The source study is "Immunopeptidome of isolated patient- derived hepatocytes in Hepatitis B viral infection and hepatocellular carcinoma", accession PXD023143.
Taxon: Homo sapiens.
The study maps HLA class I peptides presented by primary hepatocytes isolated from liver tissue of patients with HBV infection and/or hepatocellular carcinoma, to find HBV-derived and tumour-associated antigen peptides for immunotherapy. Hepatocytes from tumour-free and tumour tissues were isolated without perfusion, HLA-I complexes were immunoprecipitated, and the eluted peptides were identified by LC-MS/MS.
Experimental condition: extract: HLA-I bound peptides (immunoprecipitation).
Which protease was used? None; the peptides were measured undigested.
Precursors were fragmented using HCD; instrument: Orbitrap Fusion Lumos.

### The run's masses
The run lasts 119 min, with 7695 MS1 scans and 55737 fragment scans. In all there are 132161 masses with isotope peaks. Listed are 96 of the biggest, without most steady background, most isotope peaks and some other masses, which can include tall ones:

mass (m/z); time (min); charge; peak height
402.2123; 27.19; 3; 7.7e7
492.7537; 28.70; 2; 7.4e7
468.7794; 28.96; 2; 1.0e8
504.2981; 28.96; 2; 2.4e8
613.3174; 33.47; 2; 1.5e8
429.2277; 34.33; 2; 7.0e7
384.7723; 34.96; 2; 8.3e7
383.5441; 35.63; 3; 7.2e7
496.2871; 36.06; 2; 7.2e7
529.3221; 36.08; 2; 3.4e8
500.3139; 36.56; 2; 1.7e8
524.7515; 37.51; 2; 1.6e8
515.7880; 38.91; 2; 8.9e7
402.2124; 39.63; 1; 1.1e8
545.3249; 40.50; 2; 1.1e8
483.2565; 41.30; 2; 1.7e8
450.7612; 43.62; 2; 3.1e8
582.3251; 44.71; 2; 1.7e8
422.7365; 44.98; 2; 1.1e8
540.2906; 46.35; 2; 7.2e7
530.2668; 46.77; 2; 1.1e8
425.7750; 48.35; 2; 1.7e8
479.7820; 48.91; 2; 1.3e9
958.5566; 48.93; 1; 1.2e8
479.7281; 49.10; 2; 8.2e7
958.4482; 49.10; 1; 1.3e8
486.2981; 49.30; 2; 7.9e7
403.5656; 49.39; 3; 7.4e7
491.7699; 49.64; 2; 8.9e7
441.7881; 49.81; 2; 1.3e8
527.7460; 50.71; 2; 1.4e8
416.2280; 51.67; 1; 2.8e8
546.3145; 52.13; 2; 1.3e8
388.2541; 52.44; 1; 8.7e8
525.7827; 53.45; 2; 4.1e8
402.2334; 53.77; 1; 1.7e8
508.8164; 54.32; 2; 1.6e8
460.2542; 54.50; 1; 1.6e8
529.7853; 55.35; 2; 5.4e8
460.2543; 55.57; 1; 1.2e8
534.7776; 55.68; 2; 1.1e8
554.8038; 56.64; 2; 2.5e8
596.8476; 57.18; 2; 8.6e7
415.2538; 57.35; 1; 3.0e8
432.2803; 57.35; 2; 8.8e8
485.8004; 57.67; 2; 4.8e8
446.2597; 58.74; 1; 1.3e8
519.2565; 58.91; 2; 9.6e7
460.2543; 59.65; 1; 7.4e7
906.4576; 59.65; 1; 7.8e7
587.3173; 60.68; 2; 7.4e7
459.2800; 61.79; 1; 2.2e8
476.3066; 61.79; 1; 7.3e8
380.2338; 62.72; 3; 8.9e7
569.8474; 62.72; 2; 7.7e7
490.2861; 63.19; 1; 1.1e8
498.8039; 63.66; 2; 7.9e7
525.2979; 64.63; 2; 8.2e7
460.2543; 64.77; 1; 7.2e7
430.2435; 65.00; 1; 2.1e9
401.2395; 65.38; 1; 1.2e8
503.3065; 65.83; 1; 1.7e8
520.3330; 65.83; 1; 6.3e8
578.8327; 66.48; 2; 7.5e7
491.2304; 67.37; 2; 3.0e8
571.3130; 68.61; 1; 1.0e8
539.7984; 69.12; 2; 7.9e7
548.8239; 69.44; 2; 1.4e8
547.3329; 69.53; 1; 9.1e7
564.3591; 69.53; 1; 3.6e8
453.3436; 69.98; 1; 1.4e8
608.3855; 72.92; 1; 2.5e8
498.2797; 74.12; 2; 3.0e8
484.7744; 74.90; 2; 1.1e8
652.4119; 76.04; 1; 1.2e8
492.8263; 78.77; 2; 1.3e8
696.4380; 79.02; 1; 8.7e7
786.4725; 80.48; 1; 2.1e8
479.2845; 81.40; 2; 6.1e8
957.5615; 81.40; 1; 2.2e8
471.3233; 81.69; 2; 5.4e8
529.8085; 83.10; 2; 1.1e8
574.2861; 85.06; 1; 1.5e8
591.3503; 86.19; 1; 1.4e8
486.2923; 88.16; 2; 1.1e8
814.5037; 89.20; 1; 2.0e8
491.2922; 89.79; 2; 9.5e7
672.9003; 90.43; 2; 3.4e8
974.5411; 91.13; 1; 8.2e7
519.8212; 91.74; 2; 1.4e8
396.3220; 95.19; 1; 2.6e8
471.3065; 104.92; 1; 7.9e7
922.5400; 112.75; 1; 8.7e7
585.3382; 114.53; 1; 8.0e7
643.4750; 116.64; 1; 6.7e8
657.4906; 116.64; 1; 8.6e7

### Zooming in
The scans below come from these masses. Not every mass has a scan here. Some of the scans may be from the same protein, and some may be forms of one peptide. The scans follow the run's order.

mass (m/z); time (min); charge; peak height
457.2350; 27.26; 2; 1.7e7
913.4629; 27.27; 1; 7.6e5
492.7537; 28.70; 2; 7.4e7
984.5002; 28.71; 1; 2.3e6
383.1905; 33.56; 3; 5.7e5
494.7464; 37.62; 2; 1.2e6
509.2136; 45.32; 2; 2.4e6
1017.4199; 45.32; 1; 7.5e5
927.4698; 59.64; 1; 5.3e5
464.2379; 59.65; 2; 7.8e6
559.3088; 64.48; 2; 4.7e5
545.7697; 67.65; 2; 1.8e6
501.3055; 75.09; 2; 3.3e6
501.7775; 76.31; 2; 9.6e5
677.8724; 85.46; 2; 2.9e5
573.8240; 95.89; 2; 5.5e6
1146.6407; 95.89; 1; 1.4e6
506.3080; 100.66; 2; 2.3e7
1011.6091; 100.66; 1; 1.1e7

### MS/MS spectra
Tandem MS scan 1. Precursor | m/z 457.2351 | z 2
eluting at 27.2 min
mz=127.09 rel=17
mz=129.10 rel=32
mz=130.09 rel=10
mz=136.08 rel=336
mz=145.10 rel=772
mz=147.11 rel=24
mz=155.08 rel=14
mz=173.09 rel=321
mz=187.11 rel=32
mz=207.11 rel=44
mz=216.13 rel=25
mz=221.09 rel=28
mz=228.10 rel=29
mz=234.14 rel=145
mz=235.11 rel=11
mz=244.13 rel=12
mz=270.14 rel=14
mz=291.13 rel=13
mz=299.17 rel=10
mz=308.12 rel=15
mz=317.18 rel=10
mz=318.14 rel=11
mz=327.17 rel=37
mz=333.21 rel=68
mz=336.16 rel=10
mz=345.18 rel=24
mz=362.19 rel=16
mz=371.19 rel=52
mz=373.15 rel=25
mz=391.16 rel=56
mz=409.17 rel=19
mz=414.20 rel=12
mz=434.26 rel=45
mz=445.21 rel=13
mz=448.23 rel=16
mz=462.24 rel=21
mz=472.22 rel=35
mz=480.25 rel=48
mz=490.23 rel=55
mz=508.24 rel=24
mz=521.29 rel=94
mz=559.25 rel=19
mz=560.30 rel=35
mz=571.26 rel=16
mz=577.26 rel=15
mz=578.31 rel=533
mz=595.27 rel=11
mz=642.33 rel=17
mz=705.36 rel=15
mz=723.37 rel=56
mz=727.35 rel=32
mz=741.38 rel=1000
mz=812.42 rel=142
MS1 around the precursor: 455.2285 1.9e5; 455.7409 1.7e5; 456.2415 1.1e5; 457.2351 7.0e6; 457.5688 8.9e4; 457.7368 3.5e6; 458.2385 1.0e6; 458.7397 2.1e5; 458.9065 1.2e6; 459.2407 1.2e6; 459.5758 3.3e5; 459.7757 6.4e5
Leading candidate: TAYGSTVSK
How sure: confident, 99%
Competing matches: n/a
Protein: Apolipoprotein B-100 (APOB, P04114)
Explained peaks: y(7) 741.38, a(2) 145.10, y(6) 578.31, imm(Y) 136.08, b(2) 173.09, y(2) 234.14, y(8) 812.42, y(5) 521.29, y(3) 333.21, y(7)-H2O 723.37, y(7)²⁺ 371.19, y(4) 434.26, internal AY-CO 207.11, y(6)-H2O 560.30, y(1)-H2O 129.10, internal VS 187.11, internal YG 221.09, y(2)-H2O 216.13, internal GSTV 345.18, y(1) 147.11, internal YGST 409.17, y(7)-H2O²⁺ 362.19, precursor-H2O²⁺ 448.23, internal YGS 308.12, b(2)-H2O 155.08, internal AY 235.11, b(3)-H2O 318.14, y(1)-NH3 130.09, b(3) 336.16

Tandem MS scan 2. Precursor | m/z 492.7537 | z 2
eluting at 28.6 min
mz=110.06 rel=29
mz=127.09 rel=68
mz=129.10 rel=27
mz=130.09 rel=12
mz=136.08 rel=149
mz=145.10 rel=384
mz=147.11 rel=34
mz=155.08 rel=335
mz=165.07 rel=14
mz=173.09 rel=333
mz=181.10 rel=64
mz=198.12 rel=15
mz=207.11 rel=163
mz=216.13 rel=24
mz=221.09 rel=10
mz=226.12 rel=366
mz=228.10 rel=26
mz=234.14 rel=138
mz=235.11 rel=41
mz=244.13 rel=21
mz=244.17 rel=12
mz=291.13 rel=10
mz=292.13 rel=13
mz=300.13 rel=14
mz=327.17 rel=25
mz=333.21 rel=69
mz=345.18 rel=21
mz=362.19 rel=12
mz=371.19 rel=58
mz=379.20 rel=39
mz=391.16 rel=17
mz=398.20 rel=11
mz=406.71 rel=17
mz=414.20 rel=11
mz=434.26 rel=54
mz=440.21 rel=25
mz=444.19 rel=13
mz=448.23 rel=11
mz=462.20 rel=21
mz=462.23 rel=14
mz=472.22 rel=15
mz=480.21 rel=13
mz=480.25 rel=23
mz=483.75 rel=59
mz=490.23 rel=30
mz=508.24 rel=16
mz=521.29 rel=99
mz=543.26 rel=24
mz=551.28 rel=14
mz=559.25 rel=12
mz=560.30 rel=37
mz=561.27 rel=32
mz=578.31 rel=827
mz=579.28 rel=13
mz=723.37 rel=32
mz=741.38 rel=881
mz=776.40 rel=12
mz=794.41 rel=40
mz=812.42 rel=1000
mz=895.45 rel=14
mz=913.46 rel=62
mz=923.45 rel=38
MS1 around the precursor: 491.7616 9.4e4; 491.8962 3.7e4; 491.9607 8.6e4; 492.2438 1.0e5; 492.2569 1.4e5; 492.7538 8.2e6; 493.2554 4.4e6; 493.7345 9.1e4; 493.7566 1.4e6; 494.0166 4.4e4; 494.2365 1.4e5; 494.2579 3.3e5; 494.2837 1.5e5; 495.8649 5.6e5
Compared with scan 1, the neutral mass is about 71.04 Da heavier. Shared peaks include that scan's y(2), y(3), y(4), y(5), y(6), y(7), y(7)²⁺ and y(8). Moved by the same mass: scan 1's b(2) to 244.13 (b(3) here).
Leading candidate: ATAYGSTVSK
How sure: confident, 99%
Competing matches: n/a
Protein: Apolipoprotein B-100 (APOB, P04114)
Explained peaks: y(8) 812.42, y(7) 741.38, y(6) 578.31, a(2) 145.10, b(3)-H2O 226.12, b(2)-H2O 155.08, b(2) 173.09, internal AY-CO 207.11, imm(Y) 136.08, y(2) 234.14, y(5) 521.29, y(3) 333.21, y(9) 913.46, precursor-H2O²⁺ 483.75, y(7)²⁺ 371.19, y(4) 434.26, internal AY 235.11, y(8)-H2O 794.41, y(6)-H2O 560.30, y(1) 147.11, y(7)-H2O 723.37, y(1)-H2O 129.10, a(3) 216.13, b(3) 244.13, internal GSTV 345.18, y(8)²⁺ 406.71, y(9)-H2O 895.45, internal AYG 292.13, y(1)-NH3 130.09, y(9)-H2O²⁺ 448.23, internal YG 221.09

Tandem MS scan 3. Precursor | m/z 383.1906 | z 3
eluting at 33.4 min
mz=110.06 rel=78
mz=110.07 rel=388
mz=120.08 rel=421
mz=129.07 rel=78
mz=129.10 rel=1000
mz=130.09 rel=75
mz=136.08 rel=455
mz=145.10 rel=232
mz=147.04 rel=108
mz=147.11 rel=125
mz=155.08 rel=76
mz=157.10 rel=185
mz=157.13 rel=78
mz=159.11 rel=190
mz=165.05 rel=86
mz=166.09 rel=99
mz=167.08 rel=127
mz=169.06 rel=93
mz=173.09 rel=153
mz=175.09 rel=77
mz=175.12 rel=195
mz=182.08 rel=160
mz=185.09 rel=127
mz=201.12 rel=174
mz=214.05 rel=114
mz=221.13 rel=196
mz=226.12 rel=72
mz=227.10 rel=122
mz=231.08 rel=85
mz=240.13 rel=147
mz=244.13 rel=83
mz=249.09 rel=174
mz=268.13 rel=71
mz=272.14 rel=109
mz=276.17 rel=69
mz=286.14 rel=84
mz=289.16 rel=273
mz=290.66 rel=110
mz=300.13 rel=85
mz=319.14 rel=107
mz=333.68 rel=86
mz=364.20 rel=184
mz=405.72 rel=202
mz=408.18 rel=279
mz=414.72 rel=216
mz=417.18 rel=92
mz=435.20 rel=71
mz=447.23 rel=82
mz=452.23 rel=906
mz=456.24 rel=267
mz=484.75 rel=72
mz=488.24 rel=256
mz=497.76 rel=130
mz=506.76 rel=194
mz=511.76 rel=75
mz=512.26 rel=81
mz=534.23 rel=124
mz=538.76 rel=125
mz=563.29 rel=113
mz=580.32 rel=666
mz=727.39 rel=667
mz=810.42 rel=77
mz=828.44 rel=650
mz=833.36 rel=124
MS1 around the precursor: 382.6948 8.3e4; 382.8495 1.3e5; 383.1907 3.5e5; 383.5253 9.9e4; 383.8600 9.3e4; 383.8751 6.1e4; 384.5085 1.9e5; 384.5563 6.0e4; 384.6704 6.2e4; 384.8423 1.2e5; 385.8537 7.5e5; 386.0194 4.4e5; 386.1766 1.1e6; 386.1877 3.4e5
Leading candidate: ATM[Oxidation]TFKYNR
How sure: confident, 99%
Competing matches: n/a
Protein: Apolipoprotein B-100 (APOB, P04114)
Explained peaks: y(3) 452.23, y(5) 727.39, y(4) 580.32, y(6) 828.44, imm(Y) 136.08, imm(F) 120.08, y(2) 289.16, y(7)-CH4SO²⁺ 456.24, y(7)²⁺ 488.24, a(2) 145.10, y(6)²⁺ 414.72, y(6)-H2O²⁺ 405.72, y(1) 175.12, y(8)-CH4SO²⁺ 506.76, y(5)²⁺ 364.20, internal TM[Oxidation] 249.09, b(2) 173.09, y(8)²⁺ 538.76, y(4)-NH3 563.29, y(4)²⁺ 290.66, y(2)-NH3 272.14, internal TM[Oxidation]-H2O 231.08, y(6)-H2O 810.42, b(2)-H2O 155.08, y(3)-NH3 435.20, internal FK 276.17

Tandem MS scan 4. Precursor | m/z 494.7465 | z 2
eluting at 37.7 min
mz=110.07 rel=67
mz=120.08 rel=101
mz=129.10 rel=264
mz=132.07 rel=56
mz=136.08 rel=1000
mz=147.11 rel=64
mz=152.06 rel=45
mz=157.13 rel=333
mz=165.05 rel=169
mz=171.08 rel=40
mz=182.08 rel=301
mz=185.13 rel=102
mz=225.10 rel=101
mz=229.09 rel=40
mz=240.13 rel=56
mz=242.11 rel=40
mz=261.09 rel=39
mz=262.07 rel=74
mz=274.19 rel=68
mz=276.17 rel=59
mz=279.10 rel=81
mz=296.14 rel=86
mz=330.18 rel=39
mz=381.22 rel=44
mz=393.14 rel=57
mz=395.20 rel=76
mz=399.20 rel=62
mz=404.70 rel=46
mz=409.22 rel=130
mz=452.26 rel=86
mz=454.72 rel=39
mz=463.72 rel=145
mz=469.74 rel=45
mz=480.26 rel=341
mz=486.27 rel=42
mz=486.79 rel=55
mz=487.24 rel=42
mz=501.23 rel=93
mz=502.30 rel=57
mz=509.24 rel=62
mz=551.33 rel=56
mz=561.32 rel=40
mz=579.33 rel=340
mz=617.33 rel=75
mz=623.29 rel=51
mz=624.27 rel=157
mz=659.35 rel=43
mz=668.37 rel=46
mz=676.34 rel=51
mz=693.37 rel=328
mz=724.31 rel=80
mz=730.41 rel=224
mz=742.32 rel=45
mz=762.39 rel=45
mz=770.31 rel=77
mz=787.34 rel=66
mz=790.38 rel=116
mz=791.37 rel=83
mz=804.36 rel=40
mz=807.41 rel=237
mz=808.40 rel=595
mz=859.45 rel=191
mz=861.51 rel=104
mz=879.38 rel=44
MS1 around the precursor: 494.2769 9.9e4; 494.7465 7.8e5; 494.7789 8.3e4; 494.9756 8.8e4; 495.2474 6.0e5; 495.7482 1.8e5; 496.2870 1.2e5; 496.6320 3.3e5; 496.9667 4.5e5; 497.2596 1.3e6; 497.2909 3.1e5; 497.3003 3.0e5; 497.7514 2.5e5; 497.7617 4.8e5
Leading candidate: ALSHAVNNY
How sure: confident, 99%
Competing matches: n/a
Protein: Apolipoprotein B-100 (APOB, P04114)
Explained peaks: imm(Y) 136.08, b(5) 480.26, b(6) 579.33, a(2) 157.13, b(7) 693.37, y(1) 182.08, b(8) 807.41, b(4) 409.22, b(8)-NH3 790.38, b(2) 185.13, internal SH 225.10, a(5) 452.26, y(2)-NH3 279.10, b(8)-H2O²⁺ 395.20, imm(H) 110.07, y(7)-NH3 787.34, y(3)-NH3 393.14, a(6) 551.33, b(7)-NH3 676.34, a(4) 381.22, b(6)-H2O 561.32, y(7) 804.36, internal NN 229.09

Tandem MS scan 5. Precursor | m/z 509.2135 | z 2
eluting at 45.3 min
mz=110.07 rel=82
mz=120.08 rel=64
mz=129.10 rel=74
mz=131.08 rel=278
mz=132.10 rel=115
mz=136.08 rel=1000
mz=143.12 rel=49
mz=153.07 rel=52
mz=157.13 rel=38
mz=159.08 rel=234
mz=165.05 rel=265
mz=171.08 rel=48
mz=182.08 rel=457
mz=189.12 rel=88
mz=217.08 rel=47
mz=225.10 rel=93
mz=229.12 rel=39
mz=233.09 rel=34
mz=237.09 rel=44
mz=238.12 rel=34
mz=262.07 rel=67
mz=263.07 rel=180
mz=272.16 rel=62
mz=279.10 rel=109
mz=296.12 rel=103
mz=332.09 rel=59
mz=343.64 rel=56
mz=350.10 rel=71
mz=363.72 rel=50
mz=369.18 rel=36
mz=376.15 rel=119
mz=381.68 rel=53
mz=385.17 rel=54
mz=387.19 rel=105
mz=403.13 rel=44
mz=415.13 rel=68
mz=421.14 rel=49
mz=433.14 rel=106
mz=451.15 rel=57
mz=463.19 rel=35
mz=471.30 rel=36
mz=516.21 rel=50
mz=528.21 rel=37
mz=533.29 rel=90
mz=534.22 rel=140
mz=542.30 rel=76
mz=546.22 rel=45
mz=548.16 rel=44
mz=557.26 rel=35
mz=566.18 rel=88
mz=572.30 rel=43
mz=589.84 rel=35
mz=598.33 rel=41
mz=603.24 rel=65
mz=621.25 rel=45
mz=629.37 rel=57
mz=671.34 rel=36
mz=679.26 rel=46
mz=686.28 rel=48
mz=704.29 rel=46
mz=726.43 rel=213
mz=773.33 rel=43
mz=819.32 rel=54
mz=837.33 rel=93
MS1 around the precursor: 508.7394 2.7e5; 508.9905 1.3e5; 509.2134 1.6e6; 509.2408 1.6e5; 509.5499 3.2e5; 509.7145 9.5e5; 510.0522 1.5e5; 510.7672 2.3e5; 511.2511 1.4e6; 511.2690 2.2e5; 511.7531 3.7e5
Leading candidate: SAIDM[Oxidation]STNY
How sure: confident, 99%
Competing matches: n/a
Protein: Apolipoprotein B-100 (APOB, P04114)
Explained peaks: imm(Y) 136.08, y(1) 182.08, a(2) 131.08, b(2) 159.08, internal DM[Oxidation] 263.07, b(5) 534.22, internal IDM[Oxidation] 376.15, y(2)-NH3 279.10, b(4) 387.19, y(2) 296.12, internal DM[Oxidation]S 350.10, b(6)-H2O 603.24, b(3) 272.16, internal DM[Oxidation]S-H2O 332.09, internal DM[Oxidation]ST 451.15, b(8)-NH3 819.32, b(5)-H2O 516.21, b(7)-H2O 704.29, b(6) 621.25, internal ID 229.12, b(4)-H2O 369.18, internal IDM[Oxidation]S 463.19, b(6)-CH4SO 557.26

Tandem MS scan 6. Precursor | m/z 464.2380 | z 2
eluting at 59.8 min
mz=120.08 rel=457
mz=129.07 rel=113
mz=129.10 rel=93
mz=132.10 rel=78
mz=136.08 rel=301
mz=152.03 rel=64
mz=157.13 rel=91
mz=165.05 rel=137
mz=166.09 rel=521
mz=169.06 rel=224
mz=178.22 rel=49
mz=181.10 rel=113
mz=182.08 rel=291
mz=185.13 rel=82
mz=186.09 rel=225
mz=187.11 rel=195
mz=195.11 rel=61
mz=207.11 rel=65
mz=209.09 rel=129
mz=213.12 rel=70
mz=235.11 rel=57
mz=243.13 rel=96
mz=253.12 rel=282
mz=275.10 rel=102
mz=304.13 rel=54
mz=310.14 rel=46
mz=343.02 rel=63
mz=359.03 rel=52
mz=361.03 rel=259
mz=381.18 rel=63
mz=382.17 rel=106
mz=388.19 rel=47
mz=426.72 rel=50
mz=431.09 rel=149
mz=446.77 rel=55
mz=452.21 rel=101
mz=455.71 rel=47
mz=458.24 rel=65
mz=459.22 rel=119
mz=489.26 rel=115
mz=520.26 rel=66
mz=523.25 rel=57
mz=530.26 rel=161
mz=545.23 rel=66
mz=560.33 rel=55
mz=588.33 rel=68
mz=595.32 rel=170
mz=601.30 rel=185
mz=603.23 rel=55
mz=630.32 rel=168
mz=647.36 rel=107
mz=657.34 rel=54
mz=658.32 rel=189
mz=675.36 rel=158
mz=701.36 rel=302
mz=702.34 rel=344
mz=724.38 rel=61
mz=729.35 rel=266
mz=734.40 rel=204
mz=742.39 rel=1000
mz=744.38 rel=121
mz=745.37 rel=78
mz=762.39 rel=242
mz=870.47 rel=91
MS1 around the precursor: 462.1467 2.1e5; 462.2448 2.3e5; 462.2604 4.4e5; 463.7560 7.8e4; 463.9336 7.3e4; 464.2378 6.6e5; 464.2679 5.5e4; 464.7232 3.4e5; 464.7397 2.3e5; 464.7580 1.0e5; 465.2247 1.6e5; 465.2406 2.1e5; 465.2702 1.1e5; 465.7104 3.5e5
Leading candidate: GQFRVSSF
How sure: confident, 99%
Competing matches: n/a
Protein: Apolipoprotein B-100 (APOB, P04114)
Explained peaks: y(6) 742.39, y(1) 166.09, imm(F) 120.08, y(2) 253.12, b(7) 762.39, b(2) 186.09, b(2)-NH3 169.06, a(7) 734.40, internal VS 187.11, y(5) 595.32, b(6) 675.36, b(7)-H2O 744.38, b(4) 489.26, a(6) 647.36, b(5) 588.33, y(6)-H2O 724.38, y(2)-H2O 235.11, a(5) 560.33, b(6)-H2O 657.34, y(7)-H2O²⁺ 426.72

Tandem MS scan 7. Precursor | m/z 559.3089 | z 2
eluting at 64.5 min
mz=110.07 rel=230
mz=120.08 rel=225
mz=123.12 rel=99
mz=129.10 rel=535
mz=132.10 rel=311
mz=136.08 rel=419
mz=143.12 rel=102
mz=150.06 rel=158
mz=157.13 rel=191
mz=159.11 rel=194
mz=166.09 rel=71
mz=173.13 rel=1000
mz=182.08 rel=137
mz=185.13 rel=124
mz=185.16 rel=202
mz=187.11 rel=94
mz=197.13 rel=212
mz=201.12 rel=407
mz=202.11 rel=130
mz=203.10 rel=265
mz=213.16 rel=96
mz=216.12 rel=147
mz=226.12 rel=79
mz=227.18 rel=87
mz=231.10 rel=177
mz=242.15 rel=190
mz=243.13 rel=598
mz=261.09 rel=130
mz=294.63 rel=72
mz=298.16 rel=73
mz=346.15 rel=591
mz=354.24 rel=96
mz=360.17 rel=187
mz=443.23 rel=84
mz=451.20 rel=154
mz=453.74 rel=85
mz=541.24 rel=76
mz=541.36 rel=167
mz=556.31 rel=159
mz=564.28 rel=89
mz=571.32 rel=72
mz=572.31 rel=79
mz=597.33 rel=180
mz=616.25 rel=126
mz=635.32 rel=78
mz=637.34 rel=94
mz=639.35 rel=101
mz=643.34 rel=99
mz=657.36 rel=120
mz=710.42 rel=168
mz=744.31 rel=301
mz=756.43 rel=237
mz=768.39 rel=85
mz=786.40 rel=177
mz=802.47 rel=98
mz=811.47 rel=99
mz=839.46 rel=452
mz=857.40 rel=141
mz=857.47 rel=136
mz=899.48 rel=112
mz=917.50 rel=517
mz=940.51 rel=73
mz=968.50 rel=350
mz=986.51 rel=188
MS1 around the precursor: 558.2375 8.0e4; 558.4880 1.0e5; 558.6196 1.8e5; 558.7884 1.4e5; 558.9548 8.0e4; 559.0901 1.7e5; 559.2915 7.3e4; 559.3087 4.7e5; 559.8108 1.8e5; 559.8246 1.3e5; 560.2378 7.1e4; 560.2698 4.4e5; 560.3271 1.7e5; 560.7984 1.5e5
Leading candidate: SLDGKAALTEL
How sure: confident, 99%
Competing matches: n/a
Protein: Apolipoprotein B-100 (APOB, P04114)
Explained peaks: a(2) 173.13, y(2)-H2O 243.13, y(9) 917.50, b(9)-H2O 839.46, b(2) 201.12, b(10)-H2O 968.50, y(1) 132.10, b(8) 756.43, b(10) 986.51, b(9) 857.47, y(9)-H2O 899.48, b(7) 643.34, y(8) 802.47, b(6) 572.31

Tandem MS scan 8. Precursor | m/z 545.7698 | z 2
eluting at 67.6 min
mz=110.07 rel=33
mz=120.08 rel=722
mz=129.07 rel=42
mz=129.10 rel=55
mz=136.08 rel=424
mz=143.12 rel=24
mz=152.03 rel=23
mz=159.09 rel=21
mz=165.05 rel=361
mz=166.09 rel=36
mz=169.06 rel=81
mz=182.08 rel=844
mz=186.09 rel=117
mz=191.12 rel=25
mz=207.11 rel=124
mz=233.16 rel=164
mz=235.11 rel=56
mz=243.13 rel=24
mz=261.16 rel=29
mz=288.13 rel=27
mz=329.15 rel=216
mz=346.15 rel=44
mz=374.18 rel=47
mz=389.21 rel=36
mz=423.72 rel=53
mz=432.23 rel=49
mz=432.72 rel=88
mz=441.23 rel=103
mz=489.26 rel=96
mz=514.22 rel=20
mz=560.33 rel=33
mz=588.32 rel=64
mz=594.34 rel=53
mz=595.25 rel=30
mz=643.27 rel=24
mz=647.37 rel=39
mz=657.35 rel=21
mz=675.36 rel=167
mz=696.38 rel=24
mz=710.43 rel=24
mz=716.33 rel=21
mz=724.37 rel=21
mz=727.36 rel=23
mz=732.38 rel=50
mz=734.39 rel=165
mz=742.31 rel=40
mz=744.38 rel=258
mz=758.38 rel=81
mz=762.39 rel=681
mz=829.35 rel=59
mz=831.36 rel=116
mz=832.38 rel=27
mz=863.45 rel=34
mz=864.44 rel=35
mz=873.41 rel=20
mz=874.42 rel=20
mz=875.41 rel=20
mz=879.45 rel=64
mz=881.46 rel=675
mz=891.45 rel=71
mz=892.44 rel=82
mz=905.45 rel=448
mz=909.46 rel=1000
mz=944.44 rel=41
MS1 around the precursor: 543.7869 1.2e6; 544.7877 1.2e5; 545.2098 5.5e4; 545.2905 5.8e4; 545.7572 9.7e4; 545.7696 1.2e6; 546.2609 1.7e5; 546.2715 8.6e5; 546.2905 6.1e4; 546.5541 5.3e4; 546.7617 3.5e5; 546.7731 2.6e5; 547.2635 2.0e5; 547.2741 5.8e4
Relative to scan 6, this peptide measures about 163.06 Da heavier. Shared peaks include scan 6's b(2), b(4), b(5), b(6) and b(7). Moved by the same mass: scan 6's y(1) to 329.15 (y(2) here), y(5) to 758.38 (y(6) here), y(6) to 905.45 (y(7) here).
Leading candidate: GQFRVSSFY
How sure: confident, 99%
Competing matches: n/a
Protein: Apolipoprotein B-100 (APOB, P04114)
Explained peaks: b(8) 909.46, y(1) 182.08, imm(F) 120.08, b(7) 762.39, a(8) 881.46, y(7) 905.45, imm(Y) 136.08, b(7)-H2O 744.38, y(2) 329.15, b(6) 675.36, a(7) 734.39, internal SF-CO 207.11, b(2) 186.09, b(4) 489.26, b(8)-NH3 892.44, y(6) 758.38, b(2)-NH3 169.06, b(8)-H2O 891.45, b(5) 588.32, internal SF 235.11, a(6) 647.37, a(5) 560.33, b(6)-H2O 657.35

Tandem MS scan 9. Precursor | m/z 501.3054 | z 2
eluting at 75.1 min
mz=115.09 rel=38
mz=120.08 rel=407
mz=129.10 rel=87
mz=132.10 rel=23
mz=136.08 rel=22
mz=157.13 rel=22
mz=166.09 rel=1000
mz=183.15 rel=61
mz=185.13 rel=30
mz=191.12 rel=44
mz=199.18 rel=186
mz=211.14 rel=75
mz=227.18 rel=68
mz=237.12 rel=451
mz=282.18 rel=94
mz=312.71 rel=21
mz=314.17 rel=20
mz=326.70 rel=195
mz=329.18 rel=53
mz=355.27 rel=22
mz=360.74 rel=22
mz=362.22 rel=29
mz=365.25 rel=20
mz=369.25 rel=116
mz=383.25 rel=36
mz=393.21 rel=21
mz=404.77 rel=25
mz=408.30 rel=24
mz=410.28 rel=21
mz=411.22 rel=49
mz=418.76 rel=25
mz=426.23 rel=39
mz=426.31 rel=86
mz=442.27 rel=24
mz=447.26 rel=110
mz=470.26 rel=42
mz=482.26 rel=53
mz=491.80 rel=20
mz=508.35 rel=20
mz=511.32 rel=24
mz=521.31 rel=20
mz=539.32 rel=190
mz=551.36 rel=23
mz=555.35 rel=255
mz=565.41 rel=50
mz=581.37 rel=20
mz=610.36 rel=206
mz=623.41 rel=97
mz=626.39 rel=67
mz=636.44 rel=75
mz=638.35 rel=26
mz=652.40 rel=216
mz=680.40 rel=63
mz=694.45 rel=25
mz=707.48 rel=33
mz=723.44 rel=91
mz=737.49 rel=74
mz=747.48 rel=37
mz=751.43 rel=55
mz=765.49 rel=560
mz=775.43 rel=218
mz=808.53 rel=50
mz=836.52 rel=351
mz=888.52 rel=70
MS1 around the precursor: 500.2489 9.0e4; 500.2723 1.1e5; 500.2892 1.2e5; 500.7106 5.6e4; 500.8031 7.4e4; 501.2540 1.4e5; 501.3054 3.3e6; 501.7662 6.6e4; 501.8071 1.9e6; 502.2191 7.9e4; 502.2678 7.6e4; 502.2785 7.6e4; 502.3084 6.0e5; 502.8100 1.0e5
Leading candidate: LLKAEPLAF
How sure: confident, 99%
Competing matches: n/a
Protein: Apolipoprotein B-100 (APOB, P04114)
Explained peaks: y(1) 166.09, b(7) 765.49, y(2) 237.12, imm(F) 120.08, b(8) 836.52, b(5) 555.35, y(7) 775.43, b(6) 652.40, b(6)²⁺ 326.70, a(2) 199.18, y(4) 447.26, internal PLA 282.18, b(4) 426.31, internal PL 211.14, a(7) 737.49, y(8) 888.52, b(2) 227.18, internal PL-CO 183.15, internal KAE 329.18, a(8) 808.53, internal AEPL 411.22, internal KAEP 426.23, b(7)-H2O 747.48, b(7)²⁺ 383.25, internal LA 185.13, b(8)²⁺ 418.76, b(4)-H2O 408.30, internal LKAE 442.27, b(3) 355.27, internal LA-CO 157.13

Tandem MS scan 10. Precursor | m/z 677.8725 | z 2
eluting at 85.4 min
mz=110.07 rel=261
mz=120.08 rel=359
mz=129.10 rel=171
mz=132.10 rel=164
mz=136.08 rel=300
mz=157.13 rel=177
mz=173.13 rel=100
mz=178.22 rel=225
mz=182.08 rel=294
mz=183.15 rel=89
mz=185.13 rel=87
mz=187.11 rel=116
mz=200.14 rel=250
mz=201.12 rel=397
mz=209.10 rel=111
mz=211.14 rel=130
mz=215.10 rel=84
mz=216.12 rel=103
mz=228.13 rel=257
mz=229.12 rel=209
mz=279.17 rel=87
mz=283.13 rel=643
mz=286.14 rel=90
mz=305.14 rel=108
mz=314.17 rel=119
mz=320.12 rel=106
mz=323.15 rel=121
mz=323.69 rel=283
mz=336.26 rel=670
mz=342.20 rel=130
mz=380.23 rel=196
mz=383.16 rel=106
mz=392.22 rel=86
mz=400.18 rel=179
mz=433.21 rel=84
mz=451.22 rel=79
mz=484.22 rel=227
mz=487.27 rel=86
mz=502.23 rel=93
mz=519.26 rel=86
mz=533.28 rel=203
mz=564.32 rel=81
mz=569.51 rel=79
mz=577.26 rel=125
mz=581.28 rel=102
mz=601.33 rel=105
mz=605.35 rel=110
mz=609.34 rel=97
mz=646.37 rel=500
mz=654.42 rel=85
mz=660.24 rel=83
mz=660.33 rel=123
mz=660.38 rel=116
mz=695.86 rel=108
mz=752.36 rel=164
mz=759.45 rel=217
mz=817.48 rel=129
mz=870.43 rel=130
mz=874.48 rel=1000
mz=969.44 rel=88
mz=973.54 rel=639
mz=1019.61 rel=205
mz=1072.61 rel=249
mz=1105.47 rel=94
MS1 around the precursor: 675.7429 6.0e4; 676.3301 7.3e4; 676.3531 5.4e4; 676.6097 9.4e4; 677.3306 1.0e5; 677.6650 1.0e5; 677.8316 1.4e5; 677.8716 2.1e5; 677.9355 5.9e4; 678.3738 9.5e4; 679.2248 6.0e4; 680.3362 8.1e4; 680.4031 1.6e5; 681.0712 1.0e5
Leading candidate: HANPLLIDVVTY
How sure: confident, 99%
Competing matches: n/a
Protein: Apolipoprotein B-100 (APOB, P04114)
Explained peaks: b(8) 874.48, y(2) 283.13, b(9) 973.54, b(6) 646.37, internal VT 201.12, imm(Y) 136.08, y(1) 182.08, b(6)²⁺ 323.69, imm(H) 110.07, b(10) 1072.61, b(7) 759.45, internal ID 229.12, b(5) 533.28, b(7)²⁺ 380.23, internal PL 211.14, internal LID 342.20, b(3) 323.15, internal DVV 314.17, internal DV-CO 187.11, b(2) 209.10, b(3)-H2O 305.14, internal VT-CO 173.13, internal PL-CO 183.15, b(9)²⁺ 487.27, internal DV 215.10

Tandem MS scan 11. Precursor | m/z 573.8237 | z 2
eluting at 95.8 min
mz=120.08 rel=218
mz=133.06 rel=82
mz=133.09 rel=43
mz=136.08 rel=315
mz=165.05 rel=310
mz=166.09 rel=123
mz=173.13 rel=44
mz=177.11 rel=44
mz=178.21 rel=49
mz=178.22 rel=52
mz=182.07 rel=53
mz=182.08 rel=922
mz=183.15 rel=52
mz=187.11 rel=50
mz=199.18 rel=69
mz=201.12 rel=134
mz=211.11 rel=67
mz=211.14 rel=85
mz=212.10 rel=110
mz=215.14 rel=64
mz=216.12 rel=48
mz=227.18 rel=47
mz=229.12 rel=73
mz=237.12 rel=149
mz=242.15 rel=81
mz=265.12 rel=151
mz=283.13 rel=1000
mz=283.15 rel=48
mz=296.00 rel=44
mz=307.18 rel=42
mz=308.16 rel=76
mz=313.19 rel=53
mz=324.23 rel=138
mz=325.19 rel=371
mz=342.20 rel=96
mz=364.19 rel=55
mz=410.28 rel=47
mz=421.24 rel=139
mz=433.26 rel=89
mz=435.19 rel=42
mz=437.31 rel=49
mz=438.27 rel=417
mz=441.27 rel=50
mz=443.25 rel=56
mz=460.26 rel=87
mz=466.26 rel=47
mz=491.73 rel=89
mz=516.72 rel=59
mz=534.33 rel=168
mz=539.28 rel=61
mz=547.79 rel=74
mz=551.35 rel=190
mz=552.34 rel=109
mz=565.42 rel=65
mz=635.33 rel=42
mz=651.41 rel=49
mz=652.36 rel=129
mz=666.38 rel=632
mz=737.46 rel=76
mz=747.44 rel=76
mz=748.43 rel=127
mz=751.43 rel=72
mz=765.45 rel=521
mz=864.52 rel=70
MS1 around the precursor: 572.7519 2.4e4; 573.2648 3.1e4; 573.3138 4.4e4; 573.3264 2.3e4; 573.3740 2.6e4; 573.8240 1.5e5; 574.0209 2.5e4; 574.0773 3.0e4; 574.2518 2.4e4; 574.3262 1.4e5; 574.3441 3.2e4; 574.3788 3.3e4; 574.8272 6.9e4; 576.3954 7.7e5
Relative to scan 10, this peptide measures about 208.10 Da lighter. Shared peaks include scan 10's y(1) and y(2). Shifted by that mass: that scan's b(5) to 325.19 (b(3) here), b(6) to 438.27 (b(4) here), b(7) to 551.35 (b(5) here), b(8) to 666.38 (b(6) here), b(9) to 765.45 (b(7) here).
Leading candidate: NPLLIDVVTY
How sure: confident, 99%
Competing matches: n/a
Protein: Apolipoprotein B-100 (APOB, P04114)
Explained peaks: y(2) 283.13, y(1) 182.08, b(6) 666.38, b(7) 765.45, b(4) 438.27, b(3) 325.19, imm(Y) 136.08, b(5) 551.35, b(5)-NH3 534.33, y(2)-H2O 265.12, b(4)-NH3 421.24, internal PLL 324.23, internal VT 201.12, b(7)-NH3 748.43, b(2) 212.10, internal PLLID 552.34, internal LID 342.20, internal PL 211.14, a(7) 737.46, b(3)-NH3 308.16, b(7)-H2O 747.44, internal ID 229.12, b(8) 864.52, internal LL-CO 199.18, y(3)-H2O 364.19, internal PL-CO 183.15, internal LIDV 441.27, internal PLLIDV 651.41, internal PLLI 437.31, a(4) 410.28, internal LL 227.18, internal VT-CO 173.13, b(3)-H2O 307.18

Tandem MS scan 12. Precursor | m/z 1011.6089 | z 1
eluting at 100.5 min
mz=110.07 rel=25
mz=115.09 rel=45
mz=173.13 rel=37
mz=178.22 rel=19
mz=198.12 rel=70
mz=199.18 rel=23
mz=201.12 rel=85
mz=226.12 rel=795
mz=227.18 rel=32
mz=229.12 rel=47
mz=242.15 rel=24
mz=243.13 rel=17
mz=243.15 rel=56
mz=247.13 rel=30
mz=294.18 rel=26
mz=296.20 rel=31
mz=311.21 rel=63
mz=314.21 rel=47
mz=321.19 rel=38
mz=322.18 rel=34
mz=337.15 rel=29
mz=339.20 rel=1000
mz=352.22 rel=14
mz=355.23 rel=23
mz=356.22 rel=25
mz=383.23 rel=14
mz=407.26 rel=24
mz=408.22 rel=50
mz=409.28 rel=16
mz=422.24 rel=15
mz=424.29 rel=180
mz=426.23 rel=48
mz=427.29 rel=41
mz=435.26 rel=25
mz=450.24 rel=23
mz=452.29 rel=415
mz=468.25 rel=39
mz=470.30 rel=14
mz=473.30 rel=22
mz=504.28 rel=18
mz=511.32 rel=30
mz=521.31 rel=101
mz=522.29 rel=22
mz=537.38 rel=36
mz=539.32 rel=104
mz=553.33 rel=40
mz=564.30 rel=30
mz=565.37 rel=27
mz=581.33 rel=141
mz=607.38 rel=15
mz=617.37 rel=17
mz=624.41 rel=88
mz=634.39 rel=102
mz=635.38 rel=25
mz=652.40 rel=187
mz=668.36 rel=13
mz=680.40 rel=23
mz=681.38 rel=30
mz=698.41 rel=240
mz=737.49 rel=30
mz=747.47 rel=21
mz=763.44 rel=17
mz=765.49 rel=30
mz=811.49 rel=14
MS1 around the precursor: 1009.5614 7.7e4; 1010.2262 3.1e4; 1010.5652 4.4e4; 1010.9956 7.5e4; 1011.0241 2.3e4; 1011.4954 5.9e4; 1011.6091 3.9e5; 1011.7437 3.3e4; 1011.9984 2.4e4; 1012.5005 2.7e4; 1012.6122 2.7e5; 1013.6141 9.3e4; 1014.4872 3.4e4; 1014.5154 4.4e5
Leading candidate: SLLPQLIEV
How sure: confident, 99%
Competing matches: n/a
Protein: Apolipoprotein B-100 (APOB, P04114)
Explained peaks: internal LPQ 339.20, internal LLPQ 452.29, y(6) 698.41, b(6) 652.40, internal PQLIE 581.33, b(5) 539.32, b(6)-H2O 634.39, b(5)-H2O 521.31, a(6) 624.41, b(2) 201.12, y(2)-H2O 229.12, b(3) 314.21, a(2) 173.13, y(6)-NH3 681.38, a(5) 511.32, b(7) 765.49, a(7) 737.49, y(2) 247.13, internal LIE 356.22, b(6)-NH3 635.38, y(6)-H2O 680.40, internal QLI 355.23, b(5)-NH3 522.29, y(4) 473.30, b(7)-H2O 747.47, y(7) 811.49

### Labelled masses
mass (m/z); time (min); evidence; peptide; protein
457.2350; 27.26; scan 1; TAYGSTVSK; APOB
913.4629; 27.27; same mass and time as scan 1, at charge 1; TAYGSTVSK; APOB
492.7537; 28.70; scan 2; ATAYGSTVSK; APOB
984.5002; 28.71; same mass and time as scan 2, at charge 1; ATAYGSTVSK; APOB
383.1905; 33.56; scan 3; ATM[Oxidation]TFKYNR; APOB
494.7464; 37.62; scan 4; ALSHAVNNY; APOB
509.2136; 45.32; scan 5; SAIDM[Oxidation]STNY; APOB
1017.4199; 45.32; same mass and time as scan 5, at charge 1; SAIDM[Oxidation]STNY; APOB
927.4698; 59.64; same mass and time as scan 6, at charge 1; GQFRVSSF; APOB
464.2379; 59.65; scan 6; GQFRVSSF; APOB
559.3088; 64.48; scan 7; SLDGKAALTEL; APOB
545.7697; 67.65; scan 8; GQFRVSSFY; APOB
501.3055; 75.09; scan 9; LLKAEPLAF; APOB
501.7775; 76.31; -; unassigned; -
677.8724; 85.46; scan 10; HANPLLIDVVTY; APOB
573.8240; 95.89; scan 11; NPLLIDVVTY; APOB
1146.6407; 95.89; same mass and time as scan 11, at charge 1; NPLLIDVVTY; APOB
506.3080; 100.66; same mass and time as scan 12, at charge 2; SLLPQLIEV; APOB
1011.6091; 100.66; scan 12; SLLPQLIEV; APOB

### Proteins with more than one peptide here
- Scans 1, 2, 3, 4, 5, 6, 7, 8, 9, 10, 11 and 12: 12 peptides of Apolipoprotein B-100 (APOB, P04114). These scans cover residues 365-373, 402-413, 444-452, 1047-1055, 1154-1163, 1488-1496, 1698-1708, 1877-1885 and 1932-1940 of its 4563 residues.